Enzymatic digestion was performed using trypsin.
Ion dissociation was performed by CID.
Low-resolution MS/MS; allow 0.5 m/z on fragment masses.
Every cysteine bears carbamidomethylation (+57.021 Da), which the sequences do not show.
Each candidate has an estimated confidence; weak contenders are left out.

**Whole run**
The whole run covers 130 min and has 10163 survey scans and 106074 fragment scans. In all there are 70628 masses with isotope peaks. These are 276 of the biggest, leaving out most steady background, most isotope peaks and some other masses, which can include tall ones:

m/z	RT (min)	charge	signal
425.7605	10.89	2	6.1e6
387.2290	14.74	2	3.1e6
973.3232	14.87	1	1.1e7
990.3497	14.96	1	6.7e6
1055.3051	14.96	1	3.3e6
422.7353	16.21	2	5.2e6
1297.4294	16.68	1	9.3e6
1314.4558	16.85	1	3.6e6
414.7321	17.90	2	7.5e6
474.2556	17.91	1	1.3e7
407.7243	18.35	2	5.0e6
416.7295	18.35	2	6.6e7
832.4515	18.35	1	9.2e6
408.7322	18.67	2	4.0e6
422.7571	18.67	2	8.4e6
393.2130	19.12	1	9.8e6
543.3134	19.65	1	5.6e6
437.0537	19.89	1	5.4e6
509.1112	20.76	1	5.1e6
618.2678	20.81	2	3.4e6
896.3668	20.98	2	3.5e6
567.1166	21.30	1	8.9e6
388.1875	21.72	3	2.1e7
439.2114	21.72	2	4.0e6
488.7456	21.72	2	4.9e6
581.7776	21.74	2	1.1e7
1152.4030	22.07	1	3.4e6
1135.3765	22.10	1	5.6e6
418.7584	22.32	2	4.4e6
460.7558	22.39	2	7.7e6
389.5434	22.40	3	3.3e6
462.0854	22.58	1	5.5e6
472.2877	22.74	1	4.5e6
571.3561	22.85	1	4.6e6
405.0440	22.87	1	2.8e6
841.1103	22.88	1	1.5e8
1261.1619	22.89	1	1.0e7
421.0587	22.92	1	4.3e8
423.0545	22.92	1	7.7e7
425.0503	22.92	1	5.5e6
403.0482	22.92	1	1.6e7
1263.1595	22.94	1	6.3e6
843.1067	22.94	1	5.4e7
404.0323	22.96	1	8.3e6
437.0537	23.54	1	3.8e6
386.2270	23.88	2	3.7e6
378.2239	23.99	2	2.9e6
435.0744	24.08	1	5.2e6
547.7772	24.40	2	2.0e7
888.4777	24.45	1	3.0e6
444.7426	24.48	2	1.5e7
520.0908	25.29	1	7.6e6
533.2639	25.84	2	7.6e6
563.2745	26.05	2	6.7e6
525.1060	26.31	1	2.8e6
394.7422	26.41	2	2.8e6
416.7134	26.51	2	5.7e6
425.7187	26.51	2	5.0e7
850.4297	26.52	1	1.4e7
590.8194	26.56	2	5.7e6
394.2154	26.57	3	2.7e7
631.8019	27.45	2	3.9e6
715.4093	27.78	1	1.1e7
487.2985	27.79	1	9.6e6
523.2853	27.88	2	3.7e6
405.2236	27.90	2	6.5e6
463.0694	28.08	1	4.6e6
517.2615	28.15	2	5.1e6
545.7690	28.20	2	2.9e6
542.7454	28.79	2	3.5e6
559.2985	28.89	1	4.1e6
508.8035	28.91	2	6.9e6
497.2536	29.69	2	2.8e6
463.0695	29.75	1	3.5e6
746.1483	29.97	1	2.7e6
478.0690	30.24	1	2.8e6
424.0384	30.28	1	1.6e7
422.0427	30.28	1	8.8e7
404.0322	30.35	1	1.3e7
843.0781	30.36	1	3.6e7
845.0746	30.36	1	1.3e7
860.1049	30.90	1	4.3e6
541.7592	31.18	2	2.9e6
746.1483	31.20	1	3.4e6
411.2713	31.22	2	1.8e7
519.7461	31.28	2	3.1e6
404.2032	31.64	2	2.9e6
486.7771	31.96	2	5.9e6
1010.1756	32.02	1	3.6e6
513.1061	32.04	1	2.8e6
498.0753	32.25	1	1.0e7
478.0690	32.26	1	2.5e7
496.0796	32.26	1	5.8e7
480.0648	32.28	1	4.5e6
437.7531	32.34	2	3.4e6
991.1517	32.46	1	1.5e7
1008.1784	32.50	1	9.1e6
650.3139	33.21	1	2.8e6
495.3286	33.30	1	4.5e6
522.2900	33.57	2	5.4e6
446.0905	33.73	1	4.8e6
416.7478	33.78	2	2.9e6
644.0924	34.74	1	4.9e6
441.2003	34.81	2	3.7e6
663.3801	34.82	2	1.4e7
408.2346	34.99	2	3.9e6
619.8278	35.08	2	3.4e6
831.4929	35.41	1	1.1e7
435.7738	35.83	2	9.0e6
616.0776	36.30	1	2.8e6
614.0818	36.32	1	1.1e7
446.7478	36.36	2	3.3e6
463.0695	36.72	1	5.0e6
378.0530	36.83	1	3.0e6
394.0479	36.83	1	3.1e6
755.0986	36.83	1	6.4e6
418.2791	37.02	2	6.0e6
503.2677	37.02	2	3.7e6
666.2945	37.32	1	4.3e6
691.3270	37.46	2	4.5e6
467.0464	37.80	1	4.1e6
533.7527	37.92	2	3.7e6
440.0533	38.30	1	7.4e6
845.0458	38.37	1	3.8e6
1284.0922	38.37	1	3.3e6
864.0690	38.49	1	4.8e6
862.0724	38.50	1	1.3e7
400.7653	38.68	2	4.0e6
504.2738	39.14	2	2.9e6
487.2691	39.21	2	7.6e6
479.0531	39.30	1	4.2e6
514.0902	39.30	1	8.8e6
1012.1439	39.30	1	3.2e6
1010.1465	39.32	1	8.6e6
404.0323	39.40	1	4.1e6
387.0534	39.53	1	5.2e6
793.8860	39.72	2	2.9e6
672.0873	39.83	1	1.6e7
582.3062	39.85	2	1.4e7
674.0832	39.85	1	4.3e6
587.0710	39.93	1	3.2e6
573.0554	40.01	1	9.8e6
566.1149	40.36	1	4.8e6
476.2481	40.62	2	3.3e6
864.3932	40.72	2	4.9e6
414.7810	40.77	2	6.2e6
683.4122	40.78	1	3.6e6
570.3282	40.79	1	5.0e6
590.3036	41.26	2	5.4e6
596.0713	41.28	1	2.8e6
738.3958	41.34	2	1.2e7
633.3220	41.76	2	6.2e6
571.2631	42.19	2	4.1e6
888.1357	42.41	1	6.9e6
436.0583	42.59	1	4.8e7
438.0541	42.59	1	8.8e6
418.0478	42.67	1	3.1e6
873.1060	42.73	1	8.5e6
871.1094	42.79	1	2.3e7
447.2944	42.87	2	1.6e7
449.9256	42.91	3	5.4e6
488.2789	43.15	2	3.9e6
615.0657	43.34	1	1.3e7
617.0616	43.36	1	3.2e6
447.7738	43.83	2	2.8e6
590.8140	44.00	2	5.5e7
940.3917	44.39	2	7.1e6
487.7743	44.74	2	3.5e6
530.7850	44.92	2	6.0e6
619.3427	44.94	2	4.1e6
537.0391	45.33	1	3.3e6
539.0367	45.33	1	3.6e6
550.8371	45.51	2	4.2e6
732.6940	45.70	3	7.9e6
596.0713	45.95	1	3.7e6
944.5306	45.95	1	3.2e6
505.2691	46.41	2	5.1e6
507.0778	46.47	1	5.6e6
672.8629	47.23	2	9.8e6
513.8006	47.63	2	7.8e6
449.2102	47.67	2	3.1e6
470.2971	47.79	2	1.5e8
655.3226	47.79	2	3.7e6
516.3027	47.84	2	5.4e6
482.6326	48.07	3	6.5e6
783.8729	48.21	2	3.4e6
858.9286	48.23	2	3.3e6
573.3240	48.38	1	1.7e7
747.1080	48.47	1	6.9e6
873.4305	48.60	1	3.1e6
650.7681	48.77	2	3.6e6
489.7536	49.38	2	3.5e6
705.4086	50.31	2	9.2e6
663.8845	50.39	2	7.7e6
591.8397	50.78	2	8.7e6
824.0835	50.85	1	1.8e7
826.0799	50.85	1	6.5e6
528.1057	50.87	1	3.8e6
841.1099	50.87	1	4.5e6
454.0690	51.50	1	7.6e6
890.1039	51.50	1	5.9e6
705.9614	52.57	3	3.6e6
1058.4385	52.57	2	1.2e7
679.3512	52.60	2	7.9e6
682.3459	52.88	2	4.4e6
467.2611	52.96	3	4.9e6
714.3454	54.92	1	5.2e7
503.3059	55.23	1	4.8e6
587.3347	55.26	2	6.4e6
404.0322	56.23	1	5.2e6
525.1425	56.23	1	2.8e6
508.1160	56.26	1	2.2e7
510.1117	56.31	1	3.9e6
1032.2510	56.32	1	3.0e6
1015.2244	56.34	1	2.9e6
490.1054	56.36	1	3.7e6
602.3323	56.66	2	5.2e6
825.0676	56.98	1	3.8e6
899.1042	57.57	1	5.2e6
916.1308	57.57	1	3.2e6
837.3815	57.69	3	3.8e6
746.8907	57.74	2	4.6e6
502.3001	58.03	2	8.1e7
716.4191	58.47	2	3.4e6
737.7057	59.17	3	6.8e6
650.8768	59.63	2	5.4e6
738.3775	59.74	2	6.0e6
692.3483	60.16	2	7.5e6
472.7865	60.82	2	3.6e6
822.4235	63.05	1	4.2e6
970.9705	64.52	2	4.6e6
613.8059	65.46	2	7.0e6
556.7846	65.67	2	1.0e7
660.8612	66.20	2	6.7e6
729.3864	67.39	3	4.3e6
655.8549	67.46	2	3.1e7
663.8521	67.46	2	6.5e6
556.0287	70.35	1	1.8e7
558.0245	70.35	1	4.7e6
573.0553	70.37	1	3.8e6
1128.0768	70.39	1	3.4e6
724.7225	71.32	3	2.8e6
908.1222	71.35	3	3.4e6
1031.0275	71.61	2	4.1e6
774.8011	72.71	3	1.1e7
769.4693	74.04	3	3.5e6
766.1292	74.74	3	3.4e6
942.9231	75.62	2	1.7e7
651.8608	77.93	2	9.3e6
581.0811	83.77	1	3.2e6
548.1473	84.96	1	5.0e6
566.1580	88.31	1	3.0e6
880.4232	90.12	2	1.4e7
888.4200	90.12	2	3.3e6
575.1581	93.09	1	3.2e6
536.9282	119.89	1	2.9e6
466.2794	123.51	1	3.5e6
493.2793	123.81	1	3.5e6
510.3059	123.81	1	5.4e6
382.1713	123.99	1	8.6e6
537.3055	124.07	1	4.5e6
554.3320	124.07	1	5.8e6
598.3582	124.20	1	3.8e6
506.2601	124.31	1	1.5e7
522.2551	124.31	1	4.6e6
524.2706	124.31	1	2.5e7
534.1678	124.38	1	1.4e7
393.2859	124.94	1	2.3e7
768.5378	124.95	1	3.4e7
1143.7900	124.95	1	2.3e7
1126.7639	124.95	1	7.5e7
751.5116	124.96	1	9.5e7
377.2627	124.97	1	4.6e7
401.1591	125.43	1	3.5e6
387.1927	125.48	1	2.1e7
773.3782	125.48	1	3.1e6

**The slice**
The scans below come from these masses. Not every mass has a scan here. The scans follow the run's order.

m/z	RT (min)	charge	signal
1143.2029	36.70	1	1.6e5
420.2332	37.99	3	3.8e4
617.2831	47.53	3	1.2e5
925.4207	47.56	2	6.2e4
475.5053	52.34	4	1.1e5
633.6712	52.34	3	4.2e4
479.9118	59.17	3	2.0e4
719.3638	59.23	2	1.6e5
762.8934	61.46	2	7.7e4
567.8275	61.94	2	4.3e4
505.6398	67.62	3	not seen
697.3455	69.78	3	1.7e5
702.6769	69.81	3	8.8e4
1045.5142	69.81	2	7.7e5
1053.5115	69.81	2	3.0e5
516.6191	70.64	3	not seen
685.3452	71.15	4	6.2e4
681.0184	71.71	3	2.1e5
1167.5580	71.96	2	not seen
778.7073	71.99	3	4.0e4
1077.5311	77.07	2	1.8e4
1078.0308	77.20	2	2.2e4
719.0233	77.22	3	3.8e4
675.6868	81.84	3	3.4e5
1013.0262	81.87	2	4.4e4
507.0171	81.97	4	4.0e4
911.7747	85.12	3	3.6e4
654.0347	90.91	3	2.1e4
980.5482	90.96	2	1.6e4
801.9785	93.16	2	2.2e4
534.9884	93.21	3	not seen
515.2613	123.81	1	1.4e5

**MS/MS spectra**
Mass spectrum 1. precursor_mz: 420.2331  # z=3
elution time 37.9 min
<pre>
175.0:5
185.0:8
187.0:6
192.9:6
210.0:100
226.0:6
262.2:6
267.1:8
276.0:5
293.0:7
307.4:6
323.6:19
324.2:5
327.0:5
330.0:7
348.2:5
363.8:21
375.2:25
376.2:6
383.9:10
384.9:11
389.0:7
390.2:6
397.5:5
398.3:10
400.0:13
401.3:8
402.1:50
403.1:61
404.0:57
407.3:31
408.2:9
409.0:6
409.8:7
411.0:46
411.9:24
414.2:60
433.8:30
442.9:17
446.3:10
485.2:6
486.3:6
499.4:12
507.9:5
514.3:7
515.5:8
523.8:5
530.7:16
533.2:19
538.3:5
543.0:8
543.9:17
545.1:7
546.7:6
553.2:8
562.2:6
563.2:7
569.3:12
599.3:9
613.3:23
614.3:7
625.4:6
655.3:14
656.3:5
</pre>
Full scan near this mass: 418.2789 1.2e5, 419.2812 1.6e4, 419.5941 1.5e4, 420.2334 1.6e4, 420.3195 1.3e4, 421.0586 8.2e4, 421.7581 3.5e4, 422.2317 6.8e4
Putative peptide: RGDAGGVLSAISR
Conf.: 99%
Matched peaks: 175.0 [y1], 262.2 [y2], 323.6 [y6^2], 363.8 [b8^2], 375.2 [y3], 376.2 [y3 13C], 398.3 [b9-H2O^2], 400.0 [b4], 402.1 [y8^2], 407.3 [b9^2], 414.2 [precursor-H2O^3], 433.8 [b10-H2O^2], 442.9 [b10^2], 446.3 [y4], 499.4 [b11^2], 533.2 [y5], 613.3 [b7], 614.3 [b7 13C]

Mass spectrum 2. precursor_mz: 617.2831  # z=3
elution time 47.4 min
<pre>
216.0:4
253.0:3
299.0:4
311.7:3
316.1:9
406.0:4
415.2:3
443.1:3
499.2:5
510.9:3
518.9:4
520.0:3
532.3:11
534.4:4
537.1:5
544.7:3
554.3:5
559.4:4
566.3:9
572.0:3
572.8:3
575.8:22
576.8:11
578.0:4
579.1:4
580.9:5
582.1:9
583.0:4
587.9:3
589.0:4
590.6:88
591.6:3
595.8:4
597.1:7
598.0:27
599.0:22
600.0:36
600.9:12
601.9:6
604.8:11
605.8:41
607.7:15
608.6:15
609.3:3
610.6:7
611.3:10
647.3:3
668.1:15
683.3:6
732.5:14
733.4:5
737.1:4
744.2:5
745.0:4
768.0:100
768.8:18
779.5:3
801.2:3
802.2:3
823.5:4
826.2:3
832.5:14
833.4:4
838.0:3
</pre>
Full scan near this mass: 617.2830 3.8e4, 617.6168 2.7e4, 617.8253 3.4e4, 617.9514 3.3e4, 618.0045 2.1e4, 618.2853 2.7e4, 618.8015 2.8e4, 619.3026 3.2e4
Putative peptide: WEAELASPNDDGFDRK
Conf.: 99%
Matched peaks: 316.1 [b2], 532.3 [y9^2], 575.8 [y10^2], 605.8 [b11-H2O^2], 668.1 [y12^2], 732.5 [y13^2], 768.0 [y14^2], 832.5 [y15^2]

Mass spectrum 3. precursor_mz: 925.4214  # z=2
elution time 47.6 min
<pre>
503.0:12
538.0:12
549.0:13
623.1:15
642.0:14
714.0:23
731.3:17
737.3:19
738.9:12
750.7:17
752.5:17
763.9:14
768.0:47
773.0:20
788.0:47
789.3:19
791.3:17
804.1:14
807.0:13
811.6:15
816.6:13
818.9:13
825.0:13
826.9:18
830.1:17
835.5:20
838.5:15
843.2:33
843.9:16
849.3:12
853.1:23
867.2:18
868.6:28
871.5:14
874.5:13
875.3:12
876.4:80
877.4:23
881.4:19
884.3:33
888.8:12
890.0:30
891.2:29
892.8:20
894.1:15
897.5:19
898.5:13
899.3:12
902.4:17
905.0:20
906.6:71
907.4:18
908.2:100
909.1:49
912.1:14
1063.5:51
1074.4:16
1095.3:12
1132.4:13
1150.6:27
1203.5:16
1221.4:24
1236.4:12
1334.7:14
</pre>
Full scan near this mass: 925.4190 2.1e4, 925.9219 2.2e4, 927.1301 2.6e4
Putative peptide: WEAELASPNDDGFDRK
Conf.: 90%
Matched peaks: 737.3 [y6], 768.0 [y14^2], 884.3 [b8], 1063.5 [y9], 1095.3 [b10-H2O], 1150.6 [y10], 1203.5 [y11-H2O], 1221.4 [y11], 1334.7 [y12]

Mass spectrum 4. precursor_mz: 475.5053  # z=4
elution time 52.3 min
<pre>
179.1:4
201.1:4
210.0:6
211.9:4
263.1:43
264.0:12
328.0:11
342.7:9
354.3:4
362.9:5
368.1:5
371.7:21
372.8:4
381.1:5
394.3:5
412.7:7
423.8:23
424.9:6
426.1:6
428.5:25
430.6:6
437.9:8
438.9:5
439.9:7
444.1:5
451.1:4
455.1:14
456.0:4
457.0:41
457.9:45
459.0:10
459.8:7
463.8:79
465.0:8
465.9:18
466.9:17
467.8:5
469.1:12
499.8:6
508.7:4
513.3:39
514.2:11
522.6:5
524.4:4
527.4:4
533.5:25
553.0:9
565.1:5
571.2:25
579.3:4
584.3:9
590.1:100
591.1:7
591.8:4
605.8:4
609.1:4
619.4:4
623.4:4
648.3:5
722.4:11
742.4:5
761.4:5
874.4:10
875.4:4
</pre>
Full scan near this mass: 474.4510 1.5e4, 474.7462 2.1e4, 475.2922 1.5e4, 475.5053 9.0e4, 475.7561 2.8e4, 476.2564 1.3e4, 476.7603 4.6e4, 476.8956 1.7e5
Putative peptide: MGLTDKDIVALSGGHSLGK
Conf.: 99%
Matched peaks: 342.7 [y11^3], 371.7 [y8^2], 428.5 [y9^2], 437.9 [b8^2], 463.8 [y10^2], 513.3 [y11^2], 533.5 [y16^3], 590.1 [y18^3], 742.4 [y8], 761.4 [b7], 874.4 [b8], 875.4 [b8 13C]

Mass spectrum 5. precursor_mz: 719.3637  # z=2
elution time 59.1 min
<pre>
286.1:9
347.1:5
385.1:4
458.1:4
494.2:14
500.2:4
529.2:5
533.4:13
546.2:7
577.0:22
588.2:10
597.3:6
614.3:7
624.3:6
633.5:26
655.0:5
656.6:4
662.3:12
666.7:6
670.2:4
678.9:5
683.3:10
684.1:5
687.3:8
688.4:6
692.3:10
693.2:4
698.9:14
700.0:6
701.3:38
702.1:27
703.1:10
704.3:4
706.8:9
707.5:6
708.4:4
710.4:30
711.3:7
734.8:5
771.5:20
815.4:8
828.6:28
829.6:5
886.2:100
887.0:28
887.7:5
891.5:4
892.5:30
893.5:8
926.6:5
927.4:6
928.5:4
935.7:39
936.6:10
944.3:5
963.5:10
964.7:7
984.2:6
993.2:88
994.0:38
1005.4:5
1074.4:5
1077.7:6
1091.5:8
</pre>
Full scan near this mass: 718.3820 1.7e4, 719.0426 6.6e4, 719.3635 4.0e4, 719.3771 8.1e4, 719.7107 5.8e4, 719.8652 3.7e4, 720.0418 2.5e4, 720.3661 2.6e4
Putative peptide: GDSTNAGDLLFTVK
Conf.: 90%
Matched peaks: 347.1 [y3], 458.1 [b5-NH3], 494.2 [y4], 529.2 [b6-NH3], 546.2 [b6], 633.5 [y12^2], 701.3 [b8-NH3], 710.4 [precursor-H2O^2], 892.5 [y8], 893.5 [y8 13C], 927.4 [b10-NH3], 928.5 [b10-NH3 13C], 944.3 [b10], 963.5 [y9], 964.7 [y9 13C], 1074.4 [b11-NH3], 1077.7 [y10], 1091.5 [b11]

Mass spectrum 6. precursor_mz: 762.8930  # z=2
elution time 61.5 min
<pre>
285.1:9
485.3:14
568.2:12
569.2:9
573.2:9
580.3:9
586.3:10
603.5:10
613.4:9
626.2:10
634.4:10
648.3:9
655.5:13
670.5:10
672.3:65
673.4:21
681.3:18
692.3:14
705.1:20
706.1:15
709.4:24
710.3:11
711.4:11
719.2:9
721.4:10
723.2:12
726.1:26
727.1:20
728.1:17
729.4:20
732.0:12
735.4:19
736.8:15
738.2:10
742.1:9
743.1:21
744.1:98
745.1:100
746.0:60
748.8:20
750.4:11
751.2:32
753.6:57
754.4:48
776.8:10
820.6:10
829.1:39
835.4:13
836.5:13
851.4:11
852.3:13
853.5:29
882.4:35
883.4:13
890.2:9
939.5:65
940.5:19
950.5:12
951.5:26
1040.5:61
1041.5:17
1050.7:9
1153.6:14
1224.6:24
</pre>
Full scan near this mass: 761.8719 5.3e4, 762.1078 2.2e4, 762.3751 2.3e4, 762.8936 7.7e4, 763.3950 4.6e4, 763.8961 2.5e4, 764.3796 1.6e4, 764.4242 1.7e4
Putative peptide: WNALTGPIPDDVAR
Conf.: 99%
Matched peaks: 485.3 [b4], 586.3 [b5], 626.2 [b6-NH3], 672.3 [y6], 673.4 [y6 13C], 753.6 [precursor-H2O^2], 835.4 [b8-H2O], 853.5 [b8], 882.4 [y8], 883.4 [y8 13C], 939.5 [y9], 940.5 [y9 13C], 950.5 [b9], 1040.5 [y10], 1041.5 [y10 13C], 1153.6 [y11], 1224.6 [y12]

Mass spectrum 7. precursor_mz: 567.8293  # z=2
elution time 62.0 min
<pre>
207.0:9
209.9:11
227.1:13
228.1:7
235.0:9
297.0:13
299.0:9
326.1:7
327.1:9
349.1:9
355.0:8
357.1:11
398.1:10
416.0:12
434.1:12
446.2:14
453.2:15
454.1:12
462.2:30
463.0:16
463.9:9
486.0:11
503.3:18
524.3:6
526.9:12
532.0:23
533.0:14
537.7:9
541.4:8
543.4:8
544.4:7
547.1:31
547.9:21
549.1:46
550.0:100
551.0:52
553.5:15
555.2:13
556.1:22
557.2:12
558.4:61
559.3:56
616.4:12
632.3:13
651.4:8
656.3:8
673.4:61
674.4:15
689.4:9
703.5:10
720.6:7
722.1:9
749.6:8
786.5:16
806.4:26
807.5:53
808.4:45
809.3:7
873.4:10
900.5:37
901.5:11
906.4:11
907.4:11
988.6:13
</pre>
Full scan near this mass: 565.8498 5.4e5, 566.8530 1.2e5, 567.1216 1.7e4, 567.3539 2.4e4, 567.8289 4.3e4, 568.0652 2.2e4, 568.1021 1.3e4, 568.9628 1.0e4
Putative peptide: SFNIGLGSVIK
Conf.: 99%
Matched peaks: 207.0 [a2], 235.0 [b2], 349.1 [b3], 434.1 [a4], 446.2 [y4], 462.2 [b4], 503.3 [y5], 524.3 [y10^2], 558.4 [precursor-H2O^2], 616.4 [y6], 632.3 [b6], 673.4 [y7], 674.4 [y7 13C], 689.4 [b7], 786.5 [y8], 900.5 [y9], 901.5 [y9 13C], 988.6 [b10]

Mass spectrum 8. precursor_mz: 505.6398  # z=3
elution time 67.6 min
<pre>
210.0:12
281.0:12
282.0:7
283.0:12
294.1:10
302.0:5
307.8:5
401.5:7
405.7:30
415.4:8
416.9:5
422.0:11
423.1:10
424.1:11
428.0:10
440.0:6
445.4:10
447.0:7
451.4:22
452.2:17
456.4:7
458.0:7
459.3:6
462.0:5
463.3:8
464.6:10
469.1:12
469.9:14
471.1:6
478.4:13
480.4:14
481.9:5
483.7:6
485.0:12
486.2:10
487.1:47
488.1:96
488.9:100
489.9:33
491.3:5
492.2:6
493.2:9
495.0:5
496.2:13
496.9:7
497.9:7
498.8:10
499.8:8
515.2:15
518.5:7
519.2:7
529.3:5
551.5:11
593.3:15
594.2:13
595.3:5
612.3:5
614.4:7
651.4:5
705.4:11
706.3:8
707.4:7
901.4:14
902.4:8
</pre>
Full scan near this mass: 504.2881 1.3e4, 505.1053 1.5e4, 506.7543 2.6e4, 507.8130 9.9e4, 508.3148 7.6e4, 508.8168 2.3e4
Putative peptide: APPTIPGAPVVGGLLR
Conf.: 90%
Matched peaks: 405.7 [y8^2], 451.4 [b10^2], 469.9 [y10^2], 515.2 [y5], 518.5 [y11^2], 529.3 [b12^2], 705.4 [b8], 901.4 [b10], 902.4 [b10 13C]

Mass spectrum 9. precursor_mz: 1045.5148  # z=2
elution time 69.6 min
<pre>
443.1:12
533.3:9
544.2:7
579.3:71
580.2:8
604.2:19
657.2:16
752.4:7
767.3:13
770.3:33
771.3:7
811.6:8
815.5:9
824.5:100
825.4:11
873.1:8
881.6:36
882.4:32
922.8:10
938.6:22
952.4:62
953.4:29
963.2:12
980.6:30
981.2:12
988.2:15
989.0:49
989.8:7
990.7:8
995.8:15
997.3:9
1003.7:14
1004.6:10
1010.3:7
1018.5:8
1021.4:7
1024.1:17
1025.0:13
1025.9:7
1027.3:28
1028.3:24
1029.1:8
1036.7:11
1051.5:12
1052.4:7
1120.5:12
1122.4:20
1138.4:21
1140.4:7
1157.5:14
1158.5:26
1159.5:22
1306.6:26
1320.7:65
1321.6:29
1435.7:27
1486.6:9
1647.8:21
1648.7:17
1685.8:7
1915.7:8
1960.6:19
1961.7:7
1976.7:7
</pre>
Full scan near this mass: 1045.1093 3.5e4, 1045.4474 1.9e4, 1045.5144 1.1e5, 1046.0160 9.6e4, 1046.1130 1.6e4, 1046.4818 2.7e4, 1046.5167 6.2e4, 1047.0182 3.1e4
Putative peptide: ITIDPDDPTAVANYAQVMR
Conf.: 99%
Matched peaks: 443.1 [b4], 533.3 [y4], 604.2 [y5], 752.4 [b7-H2O], 767.3 [y6], 770.3 [b7], 771.3 [b7 13C], 815.5 [y15-H2O^2], 824.5 [y15^2], 873.1 [y16-H2O^2], 881.6 [y7], 938.6 [y17^2], 952.4 [y8], 953.4 [y8 13C], 989.0 [y18^2], 1021.4 [b10-H2O], 1036.7 [precursor-H2O^2], 1051.5 [y9], 1052.4 [y9 13C], 1120.5 [b11-H2O], 1122.4 [y10], 1138.4 [b11], 1306.6 [b13-NH3], 1320.7 [y12], 1321.6 [y12 13C], 1435.7 [y13], 1486.6 [b14], 1647.8 [y15], 1648.7 [y15 13C], 1685.8 [b16], 1915.7 [b18], 1976.7 [y18]

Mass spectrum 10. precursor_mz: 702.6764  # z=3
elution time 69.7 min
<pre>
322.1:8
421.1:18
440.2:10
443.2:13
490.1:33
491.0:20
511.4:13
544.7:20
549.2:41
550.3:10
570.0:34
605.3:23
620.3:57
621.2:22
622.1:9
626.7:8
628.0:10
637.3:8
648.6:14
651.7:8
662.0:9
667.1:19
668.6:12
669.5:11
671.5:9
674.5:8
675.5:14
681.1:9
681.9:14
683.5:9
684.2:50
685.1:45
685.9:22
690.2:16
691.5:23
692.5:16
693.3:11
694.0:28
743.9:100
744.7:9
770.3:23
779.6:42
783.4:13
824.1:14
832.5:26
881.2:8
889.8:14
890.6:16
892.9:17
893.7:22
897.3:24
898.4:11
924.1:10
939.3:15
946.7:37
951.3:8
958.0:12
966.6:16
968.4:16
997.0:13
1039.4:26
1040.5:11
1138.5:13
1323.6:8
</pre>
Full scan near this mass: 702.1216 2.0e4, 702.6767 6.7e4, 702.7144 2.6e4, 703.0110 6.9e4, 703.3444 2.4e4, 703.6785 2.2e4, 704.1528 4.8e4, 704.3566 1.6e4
Against scan 9, the neutral mass is about 15.99 Da heavier. Recurring here: scan 9's b4. Shifted by that mass, divided by the ion's charge: that scan's y4 to 549.2, y5 to 620.3, y6 to 783.4, y7 to 897.3, y15^2 to 832.5.
Putative peptide: ITIDPDDPTAVANYAQVM[+15.9949]R
Conf.: 99%
Matched peaks: 322.1 [y2], 421.1 [y3], 443.2 [b4], 511.4 [b10-H2O^2], 549.2 [y4], 550.3 [y4 13C], 570.0 [y10^2 or b11^2], 605.3 [b12^2], 620.3 [y5], 621.2 [y5 13C], 637.3 [b6-H2O], 743.9 [b14^2], 770.3 [b7 or b15-H2O^2], 779.6 [b15^2], 783.4 [y6], 832.5 [y15^2], 889.8 [y16^2], 892.9 [b17^2], 897.3 [y7], 898.4 [y7 13C], 946.7 [y17^2], 951.3 [y8-NH3], 966.6 [b18^2], 968.4 [y8 or b9], 997.0 [y18^2], 1039.4 [b10], 1040.5 [b10 13C], 1138.5 [y10 or b11], 1323.6 [b13]

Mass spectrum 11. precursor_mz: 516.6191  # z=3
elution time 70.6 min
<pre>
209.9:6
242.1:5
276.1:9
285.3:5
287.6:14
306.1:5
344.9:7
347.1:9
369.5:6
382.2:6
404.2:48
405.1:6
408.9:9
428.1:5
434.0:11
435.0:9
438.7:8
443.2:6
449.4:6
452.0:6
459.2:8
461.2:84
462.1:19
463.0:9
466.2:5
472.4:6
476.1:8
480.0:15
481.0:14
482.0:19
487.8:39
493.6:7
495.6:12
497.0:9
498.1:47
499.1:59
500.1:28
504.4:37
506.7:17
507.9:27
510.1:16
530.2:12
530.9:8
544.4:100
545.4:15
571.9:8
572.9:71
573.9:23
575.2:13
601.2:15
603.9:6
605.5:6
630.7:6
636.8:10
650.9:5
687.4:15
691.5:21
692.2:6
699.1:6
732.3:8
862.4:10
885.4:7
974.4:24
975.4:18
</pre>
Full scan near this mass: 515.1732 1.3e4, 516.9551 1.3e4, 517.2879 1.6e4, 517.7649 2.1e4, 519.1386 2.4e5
Putative peptide: IGDIYAVELIGGATR
Conf.: 99%
Matched peaks: 276.1 [y2], 287.6 [y6^2], 347.1 [y3], 404.2 [y4], 405.1 [y4 13C], 408.9 [y8^2], 443.2 [y5-H2O], 461.2 [y5], 462.1 [y5 13C], 487.8 [b9^2], 544.4 [b10^2], 572.9 [b11^2], 575.2 [y11^2], 601.2 [b12^2], 636.8 [b13^2], 687.4 [y7 or b14^2], 732.3 [b7], 974.4 [b9], 975.4 [b9 13C]

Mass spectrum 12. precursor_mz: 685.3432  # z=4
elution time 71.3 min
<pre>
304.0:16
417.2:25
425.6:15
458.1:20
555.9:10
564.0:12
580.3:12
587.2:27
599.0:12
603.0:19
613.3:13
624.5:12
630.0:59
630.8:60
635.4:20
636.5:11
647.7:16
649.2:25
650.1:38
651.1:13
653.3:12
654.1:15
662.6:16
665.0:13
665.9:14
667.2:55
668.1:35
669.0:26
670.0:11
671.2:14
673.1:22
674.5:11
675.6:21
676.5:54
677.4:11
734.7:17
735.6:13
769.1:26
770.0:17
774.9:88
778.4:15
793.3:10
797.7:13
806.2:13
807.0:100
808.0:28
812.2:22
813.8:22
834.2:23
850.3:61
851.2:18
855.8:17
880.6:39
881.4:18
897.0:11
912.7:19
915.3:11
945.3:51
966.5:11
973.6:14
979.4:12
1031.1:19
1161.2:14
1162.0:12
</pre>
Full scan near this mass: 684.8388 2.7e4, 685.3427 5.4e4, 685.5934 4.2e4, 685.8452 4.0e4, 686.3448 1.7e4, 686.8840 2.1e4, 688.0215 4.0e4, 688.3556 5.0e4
Putative peptide: VGYNPDK[+42.0470]VPFVPISGFEGDNM[+15.9949]IER
Conf.: 70%
Matched peaks: 304.0 [y2], 417.2 [y3], 580.3 [b10^2], 630.0 [b11^2], 778.4 [b14^2], 793.3 [y6], 807.0 [b15^2], 850.3 [y7], 851.2 [y7 13C], 880.6 [b16^2 or y23^3], 912.7 [y16^2], 915.3 [b8], 945.3 [b17^2], 973.6 [b18^2], 979.4 [y8], 1031.1 [b19^2]

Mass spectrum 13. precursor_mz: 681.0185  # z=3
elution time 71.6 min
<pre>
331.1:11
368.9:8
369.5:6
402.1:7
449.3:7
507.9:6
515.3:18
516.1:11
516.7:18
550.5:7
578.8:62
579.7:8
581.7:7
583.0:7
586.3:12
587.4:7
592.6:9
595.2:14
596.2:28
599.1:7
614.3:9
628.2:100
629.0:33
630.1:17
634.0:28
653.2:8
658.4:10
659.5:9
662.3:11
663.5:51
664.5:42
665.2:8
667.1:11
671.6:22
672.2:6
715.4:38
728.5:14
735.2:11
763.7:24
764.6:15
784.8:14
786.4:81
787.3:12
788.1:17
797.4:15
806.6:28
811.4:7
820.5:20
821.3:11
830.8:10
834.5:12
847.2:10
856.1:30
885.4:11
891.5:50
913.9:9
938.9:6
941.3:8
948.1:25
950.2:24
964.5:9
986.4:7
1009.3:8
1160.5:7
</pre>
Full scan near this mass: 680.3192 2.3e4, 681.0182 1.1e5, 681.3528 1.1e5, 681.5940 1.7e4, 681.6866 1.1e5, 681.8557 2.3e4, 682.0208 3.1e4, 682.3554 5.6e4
Putative peptide: AAPAHPTYAEM[+15.9949]VAEAIAALK
Conf.: 99%
Matched peaks: 331.1 [y3], 402.1 [y4], 507.9 [y10-H2O^2], 515.3 [y5], 516.7 [y10^2], 578.8 [b11^2], 581.7 [y11^2], 586.3 [y6], 628.2 [b12^2], 663.5 [b13^2], 715.4 [y7], 728.5 [b14^2], 763.7 [b15^2], 786.4 [y8], 787.3 [y8 13C], 797.4 [y15^2], 811.4 [b16-H2O^2], 820.5 [b16^2], 856.1 [b17^2], 885.4 [y9], 891.5 [b18^2], 938.9 [b19-H2O^2], 948.1 [b19^2], 950.2 [y18^2], 1009.3 [b10]

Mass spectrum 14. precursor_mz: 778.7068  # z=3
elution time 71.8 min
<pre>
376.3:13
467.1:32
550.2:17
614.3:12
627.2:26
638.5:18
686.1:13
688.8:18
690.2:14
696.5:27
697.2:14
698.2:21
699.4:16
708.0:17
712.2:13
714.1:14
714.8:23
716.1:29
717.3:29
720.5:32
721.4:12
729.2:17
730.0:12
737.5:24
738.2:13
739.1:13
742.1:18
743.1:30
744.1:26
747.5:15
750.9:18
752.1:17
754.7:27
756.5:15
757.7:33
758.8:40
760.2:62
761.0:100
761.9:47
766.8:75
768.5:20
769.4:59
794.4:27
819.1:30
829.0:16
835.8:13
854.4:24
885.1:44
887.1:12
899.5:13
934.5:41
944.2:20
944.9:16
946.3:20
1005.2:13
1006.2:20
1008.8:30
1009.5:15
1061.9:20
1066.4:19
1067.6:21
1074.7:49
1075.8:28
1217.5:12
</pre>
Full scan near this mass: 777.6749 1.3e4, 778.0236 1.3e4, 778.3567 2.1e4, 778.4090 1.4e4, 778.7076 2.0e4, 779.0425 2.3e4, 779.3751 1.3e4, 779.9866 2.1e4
Putative peptide: EAEILAAQDDGGGEALDLVYER
Conf.: 90%
Matched peaks: 467.1 [y3], 614.3 [b13^2], 627.2 [b6], 697.2 [y13^2], 698.2 [b7], 754.7 [y14^2], 794.4 [y6], 819.1 [y15^2], 854.4 [y16^2], 885.1 [b18^2], 934.5 [b19^2], 946.3 [y18^2], 1067.6 [y20^2]

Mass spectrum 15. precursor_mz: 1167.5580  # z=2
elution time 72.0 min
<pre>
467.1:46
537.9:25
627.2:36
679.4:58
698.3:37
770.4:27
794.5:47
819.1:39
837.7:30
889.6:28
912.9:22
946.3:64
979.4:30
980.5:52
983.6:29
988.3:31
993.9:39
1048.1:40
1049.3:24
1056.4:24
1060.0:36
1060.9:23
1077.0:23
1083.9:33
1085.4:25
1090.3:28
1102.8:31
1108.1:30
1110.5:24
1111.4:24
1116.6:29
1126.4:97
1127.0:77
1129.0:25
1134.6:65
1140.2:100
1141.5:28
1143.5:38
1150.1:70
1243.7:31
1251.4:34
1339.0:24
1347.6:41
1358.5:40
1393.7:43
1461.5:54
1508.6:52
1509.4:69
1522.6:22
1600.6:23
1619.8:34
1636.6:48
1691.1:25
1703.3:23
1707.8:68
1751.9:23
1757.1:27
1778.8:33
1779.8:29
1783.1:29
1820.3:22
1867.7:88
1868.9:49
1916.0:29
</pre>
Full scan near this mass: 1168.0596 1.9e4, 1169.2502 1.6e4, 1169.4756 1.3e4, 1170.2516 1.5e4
Same neutral mass as scan 14, at another charge and at about the same time. Recurring here: scan 14's b6, b7, y3, y6, y15^2 and y18^2.
Putative peptide: EAEILAAQDDGGGEALDLVYER
Conf.: 99%
Matched peaks: 467.1 [y3], 627.2 [b6], 679.4 [y5], 698.3 [b7], 794.5 [y6], 819.1 [y15^2], 946.3 [y18^2], 1056.4 [b10], 1085.4 [a11], 1393.7 [y13], 1508.6 [y14], 1522.6 [b16-H2O], 1636.6 [y15], 1707.8 [y16], 1751.9 [b18-NH3], 1778.8 [y17], 1779.8 [y17 13C], 1867.7 [b19]

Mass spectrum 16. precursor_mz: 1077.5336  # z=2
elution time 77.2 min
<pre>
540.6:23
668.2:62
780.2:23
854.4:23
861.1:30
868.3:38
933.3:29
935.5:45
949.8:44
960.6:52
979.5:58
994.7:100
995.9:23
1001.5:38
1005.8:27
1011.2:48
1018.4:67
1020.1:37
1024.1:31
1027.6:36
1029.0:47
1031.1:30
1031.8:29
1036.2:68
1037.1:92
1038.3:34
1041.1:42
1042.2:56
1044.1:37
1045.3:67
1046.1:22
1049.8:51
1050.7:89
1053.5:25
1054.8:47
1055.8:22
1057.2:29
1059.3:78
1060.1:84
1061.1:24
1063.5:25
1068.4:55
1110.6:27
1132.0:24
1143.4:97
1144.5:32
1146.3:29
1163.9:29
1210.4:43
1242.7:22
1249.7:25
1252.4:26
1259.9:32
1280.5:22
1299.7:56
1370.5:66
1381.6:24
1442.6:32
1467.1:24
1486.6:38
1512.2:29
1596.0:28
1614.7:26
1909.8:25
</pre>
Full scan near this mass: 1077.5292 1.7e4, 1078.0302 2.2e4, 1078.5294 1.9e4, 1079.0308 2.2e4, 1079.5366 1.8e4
Putative peptide: VIDNVQADGVVNYVAGDMFK
Conf.: 90%
Matched peaks: 668.2 [y6], 1068.4 [precursor-H2O^2], 1110.6 [b11], 1143.4 [y10], 1144.5 [y10 13C], 1242.7 [y11], 1299.7 [y12], 1486.6 [b14], 1614.7 [b16]

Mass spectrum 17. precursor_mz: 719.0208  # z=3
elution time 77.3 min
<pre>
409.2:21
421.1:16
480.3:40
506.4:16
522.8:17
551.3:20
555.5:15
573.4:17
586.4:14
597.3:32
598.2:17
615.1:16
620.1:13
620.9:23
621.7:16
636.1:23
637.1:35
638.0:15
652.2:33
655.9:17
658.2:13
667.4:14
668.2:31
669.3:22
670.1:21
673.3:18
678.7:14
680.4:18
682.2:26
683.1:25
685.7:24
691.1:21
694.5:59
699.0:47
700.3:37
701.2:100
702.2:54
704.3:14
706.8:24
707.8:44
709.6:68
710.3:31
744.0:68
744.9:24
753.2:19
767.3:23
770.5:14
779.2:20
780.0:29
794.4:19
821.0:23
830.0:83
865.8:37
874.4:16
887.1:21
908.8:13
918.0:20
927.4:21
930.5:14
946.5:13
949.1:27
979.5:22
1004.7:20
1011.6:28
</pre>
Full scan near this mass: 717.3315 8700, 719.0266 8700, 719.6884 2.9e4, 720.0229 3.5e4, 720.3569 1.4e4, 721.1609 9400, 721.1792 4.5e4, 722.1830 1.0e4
Putative peptide: VIDNVQADGVVNYVAGDMFK with an M+1 precursor
Conf.: 90%
Matched peaks: 506.4 [b10^2], 597.3 [y5], 598.2 [y5 13C], 668.2 [y6], 694.5 [b13^2], 707.8 [y13^2], 767.3 [y7], 865.8 [b17^2], 930.5 [y8], 1004.7 [b19^2], 1011.6 [b10]

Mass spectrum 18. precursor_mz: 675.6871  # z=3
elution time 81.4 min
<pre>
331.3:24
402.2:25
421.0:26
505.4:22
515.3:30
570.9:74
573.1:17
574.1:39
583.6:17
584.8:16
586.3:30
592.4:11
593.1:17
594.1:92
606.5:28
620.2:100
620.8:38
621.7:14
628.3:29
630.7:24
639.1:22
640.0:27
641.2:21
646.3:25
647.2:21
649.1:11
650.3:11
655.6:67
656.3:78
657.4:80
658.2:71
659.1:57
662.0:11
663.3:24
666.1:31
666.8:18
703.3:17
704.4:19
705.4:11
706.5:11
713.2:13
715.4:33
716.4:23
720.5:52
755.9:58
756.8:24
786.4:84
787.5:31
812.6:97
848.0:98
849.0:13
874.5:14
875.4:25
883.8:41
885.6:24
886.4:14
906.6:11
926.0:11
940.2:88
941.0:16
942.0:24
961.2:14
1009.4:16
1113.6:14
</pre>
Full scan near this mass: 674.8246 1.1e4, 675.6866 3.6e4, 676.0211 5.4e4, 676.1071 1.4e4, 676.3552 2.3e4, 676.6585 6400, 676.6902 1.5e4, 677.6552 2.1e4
Against scan 13, the neutral mass is about 15.99 Da lighter. Recurring here: that scan's b10, y3, y4, y5, y6, y7, y8 and y9. Shifted by that mass, divided by the ion's charge: that scan's b11^2 to 570.9, b12^2 to 620.2, b14^2 to 720.5, b15^2 to 755.9, b16^2 to 812.6.
Putative peptide: AAPAHPTYAEMVAEAIAALK
Conf.: 99%
Matched peaks: 331.3 [y3], 402.2 [y4], 505.4 [b10^2], 515.3 [y5], 570.9 [b11^2], 586.3 [y6], 620.2 [b12^2], 628.3 [b7-H2O or y18^3], 646.3 [b7], 656.3 [b13^2], 715.4 [y7], 720.5 [b14^2], 755.9 [b15^2], 786.4 [y8], 787.5 [y8 13C], 812.6 [b16^2], 848.0 [b17^2], 874.5 [b18-H2O^2], 883.8 [b18^2], 885.6 [y9], 886.4 [y9 13C], 940.2 [b19^2], 942.0 [y18^2], 1009.4 [b10]

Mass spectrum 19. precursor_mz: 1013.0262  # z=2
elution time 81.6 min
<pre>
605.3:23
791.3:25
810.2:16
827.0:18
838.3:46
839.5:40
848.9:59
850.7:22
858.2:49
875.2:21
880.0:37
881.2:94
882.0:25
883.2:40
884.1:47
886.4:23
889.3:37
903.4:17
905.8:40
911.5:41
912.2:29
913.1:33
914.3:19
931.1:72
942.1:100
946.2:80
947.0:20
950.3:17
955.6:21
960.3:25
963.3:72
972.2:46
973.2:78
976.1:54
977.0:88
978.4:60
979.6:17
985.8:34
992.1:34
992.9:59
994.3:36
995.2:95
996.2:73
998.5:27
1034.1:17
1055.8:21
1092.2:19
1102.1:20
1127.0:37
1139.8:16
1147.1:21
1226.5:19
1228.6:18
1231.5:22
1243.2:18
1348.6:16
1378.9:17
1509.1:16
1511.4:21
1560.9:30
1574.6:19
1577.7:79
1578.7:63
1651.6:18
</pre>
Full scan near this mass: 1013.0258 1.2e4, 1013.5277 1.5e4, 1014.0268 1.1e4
Putative peptide: AAPAHPTYAEMVAEAIAALK
Conf.: 90%
Matched peaks: 791.3 [b8-H2O], 858.2 [y16^2], 942.1 [y18^2], 998.5 [y10-H2O], 1577.7 [y15], 1578.7 [y15 13C]

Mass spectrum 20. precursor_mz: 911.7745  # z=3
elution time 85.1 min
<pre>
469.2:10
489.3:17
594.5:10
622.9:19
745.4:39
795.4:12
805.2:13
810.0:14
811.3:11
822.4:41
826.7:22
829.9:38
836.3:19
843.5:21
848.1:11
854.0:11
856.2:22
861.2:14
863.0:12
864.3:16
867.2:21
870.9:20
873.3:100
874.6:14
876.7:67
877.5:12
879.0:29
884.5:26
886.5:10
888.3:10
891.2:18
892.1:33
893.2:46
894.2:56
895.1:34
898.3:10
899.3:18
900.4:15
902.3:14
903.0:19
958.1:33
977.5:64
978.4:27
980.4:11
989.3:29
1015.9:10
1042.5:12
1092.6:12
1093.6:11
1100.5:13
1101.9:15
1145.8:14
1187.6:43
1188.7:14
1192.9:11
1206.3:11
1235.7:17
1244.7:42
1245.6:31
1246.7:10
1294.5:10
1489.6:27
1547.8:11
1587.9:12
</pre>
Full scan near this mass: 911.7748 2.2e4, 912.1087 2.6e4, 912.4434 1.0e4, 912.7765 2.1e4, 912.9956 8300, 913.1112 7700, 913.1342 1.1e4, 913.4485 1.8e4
Putative peptide: MALDDLCGLTGENVGPLPGYVEDAVK
Conf.: 90%
Matched peaks: 489.3 [y9^2], 594.5 [y11^2], 622.9 [y12^2], 745.4 [b14^2], 822.4 [y16^2 or b16^2], 873.3 [y17^2], 879.0 [b17^2], 958.1 [y19^2], 977.5 [y9], 978.4 [y9 13C], 989.3 [b9], 1187.6 [y11], 1188.7 [y11 13C], 1235.7 [b24-H2O^2], 1244.7 [y12 or b24^2], 1294.5 [b25^2], 1489.6 [b14]

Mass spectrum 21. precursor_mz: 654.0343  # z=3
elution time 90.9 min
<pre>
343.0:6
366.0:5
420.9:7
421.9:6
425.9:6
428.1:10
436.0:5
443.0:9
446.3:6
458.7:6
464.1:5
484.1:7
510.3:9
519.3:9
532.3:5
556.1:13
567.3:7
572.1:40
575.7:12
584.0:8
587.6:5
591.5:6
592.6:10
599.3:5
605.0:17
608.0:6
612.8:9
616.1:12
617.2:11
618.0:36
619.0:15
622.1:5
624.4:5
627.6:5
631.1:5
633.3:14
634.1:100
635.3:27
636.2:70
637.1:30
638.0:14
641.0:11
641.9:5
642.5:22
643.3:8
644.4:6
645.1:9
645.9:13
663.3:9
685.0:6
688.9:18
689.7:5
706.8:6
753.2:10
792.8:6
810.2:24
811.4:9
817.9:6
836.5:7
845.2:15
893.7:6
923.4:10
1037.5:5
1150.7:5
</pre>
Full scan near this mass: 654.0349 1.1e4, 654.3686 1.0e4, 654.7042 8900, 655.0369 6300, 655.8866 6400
Putative peptide: ASLALQPIATAIFANSPFK
Conf.: 90%
Matched peaks: 343.0 [b4], 510.3 [b11-H2O^2], 519.3 [b11^2], 575.7 [b12^2], 663.3 [y6], 685.0 [b14^2], 688.9 [y13^2], 753.2 [y14^2], 810.2 [y7], 811.4 [y7 13C], 845.2 [y16^2], 923.4 [y8], 1037.5 [b11], 1150.7 [b12]

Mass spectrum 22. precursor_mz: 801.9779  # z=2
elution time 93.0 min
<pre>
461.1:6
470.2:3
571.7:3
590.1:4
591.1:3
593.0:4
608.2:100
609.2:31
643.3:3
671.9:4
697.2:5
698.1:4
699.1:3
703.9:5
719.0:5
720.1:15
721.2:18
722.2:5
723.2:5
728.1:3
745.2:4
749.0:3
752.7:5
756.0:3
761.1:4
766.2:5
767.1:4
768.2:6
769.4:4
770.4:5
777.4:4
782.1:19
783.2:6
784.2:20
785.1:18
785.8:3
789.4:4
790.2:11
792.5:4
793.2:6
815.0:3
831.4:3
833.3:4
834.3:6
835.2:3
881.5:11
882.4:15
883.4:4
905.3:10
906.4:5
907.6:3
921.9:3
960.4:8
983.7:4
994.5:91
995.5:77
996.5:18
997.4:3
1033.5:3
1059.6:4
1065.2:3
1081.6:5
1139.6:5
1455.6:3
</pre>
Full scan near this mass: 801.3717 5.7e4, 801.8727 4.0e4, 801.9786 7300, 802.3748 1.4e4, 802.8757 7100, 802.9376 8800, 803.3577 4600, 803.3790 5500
Putative peptide: VPSFLVEFITPIIK
Conf.: 90%
Matched peaks: 470.2 [y4], 643.3 [b6], 703.9 [y12^2], 831.4 [y7], 960.4 [y8], 1059.6 [y9]

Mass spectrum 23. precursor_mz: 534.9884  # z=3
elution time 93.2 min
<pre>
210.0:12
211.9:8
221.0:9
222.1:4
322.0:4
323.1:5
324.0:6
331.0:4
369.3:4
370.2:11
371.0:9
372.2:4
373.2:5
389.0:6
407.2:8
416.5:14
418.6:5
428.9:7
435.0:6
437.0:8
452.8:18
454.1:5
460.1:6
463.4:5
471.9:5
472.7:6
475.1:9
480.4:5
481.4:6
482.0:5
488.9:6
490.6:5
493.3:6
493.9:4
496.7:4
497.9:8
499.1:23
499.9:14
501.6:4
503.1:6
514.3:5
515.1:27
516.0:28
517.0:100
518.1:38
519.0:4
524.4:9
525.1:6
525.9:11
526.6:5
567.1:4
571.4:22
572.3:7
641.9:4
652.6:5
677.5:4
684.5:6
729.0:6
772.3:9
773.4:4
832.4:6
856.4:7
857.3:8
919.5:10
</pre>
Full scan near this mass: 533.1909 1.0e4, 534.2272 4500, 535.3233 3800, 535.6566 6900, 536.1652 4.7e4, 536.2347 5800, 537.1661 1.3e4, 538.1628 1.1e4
Putative peptide: VPSFLVEFITPIIK
Conf.: 90%
Matched peaks: 373.2 [y3], 416.5 [y7^2], 517.0 [b9^2], 571.4 [y5], 572.3 [y5 13C], 684.5 [y6], 772.3 [b7], 773.4 [b7 13C], 919.5 [b8]

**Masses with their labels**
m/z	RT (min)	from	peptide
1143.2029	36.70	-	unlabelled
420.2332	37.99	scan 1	RGDAGGVLSAISR
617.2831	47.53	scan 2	WEAELASPNDDGFDRK
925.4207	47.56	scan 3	WEAELASPNDDGFDRK
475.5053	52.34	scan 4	MGLTDKDIVALSGGHSLGK
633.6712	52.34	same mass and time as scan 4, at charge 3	MGLTDKDIVALSGGHSLGK
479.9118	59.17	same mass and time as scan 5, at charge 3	GDSTNAGDLLFTVK
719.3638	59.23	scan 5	GDSTNAGDLLFTVK
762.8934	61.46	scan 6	WNALTGPIPDDVAR
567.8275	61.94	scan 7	SFNIGLGSVIK
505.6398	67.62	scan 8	APPTIPGAPVVGGLLR
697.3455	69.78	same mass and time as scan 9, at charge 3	ITIDPDDPTAVANYAQVMR
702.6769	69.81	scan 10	ITIDPDDPTAVANYAQVM[+15.9949]R
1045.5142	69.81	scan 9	ITIDPDDPTAVANYAQVMR
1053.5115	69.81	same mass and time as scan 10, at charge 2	ITIDPDDPTAVANYAQVM[+15.9949]R
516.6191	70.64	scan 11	IGDIYAVELIGGATR
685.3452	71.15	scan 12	VGYNPDK[+42.0470]VPFVPISGFEGDNM[+15.9949]IER (uncertain)
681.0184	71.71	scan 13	AAPAHPTYAEM[+15.9949]VAEAIAALK
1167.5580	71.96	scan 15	EAEILAAQDDGGGEALDLVYER
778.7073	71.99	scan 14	EAEILAAQDDGGGEALDLVYER
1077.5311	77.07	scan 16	VIDNVQADGVVNYVAGDMFK
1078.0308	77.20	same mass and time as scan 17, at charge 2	VIDNVQADGVVNYVAGDMFK with an M+1 precursor
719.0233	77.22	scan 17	VIDNVQADGVVNYVAGDMFK with an M+1 precursor
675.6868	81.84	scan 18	AAPAHPTYAEMVAEAIAALK
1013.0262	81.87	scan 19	AAPAHPTYAEMVAEAIAALK
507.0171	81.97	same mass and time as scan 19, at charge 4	AAPAHPTYAEMVAEAIAALK
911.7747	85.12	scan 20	MALDDLCGLTGENVGPLPGYVEDAVK
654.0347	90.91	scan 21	ASLALQPIATAIFANSPFK
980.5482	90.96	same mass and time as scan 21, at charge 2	ASLALQPIATAIFANSPFK
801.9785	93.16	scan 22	VPSFLVEFITPIIK
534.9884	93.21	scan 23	VPSFLVEFITPIIK
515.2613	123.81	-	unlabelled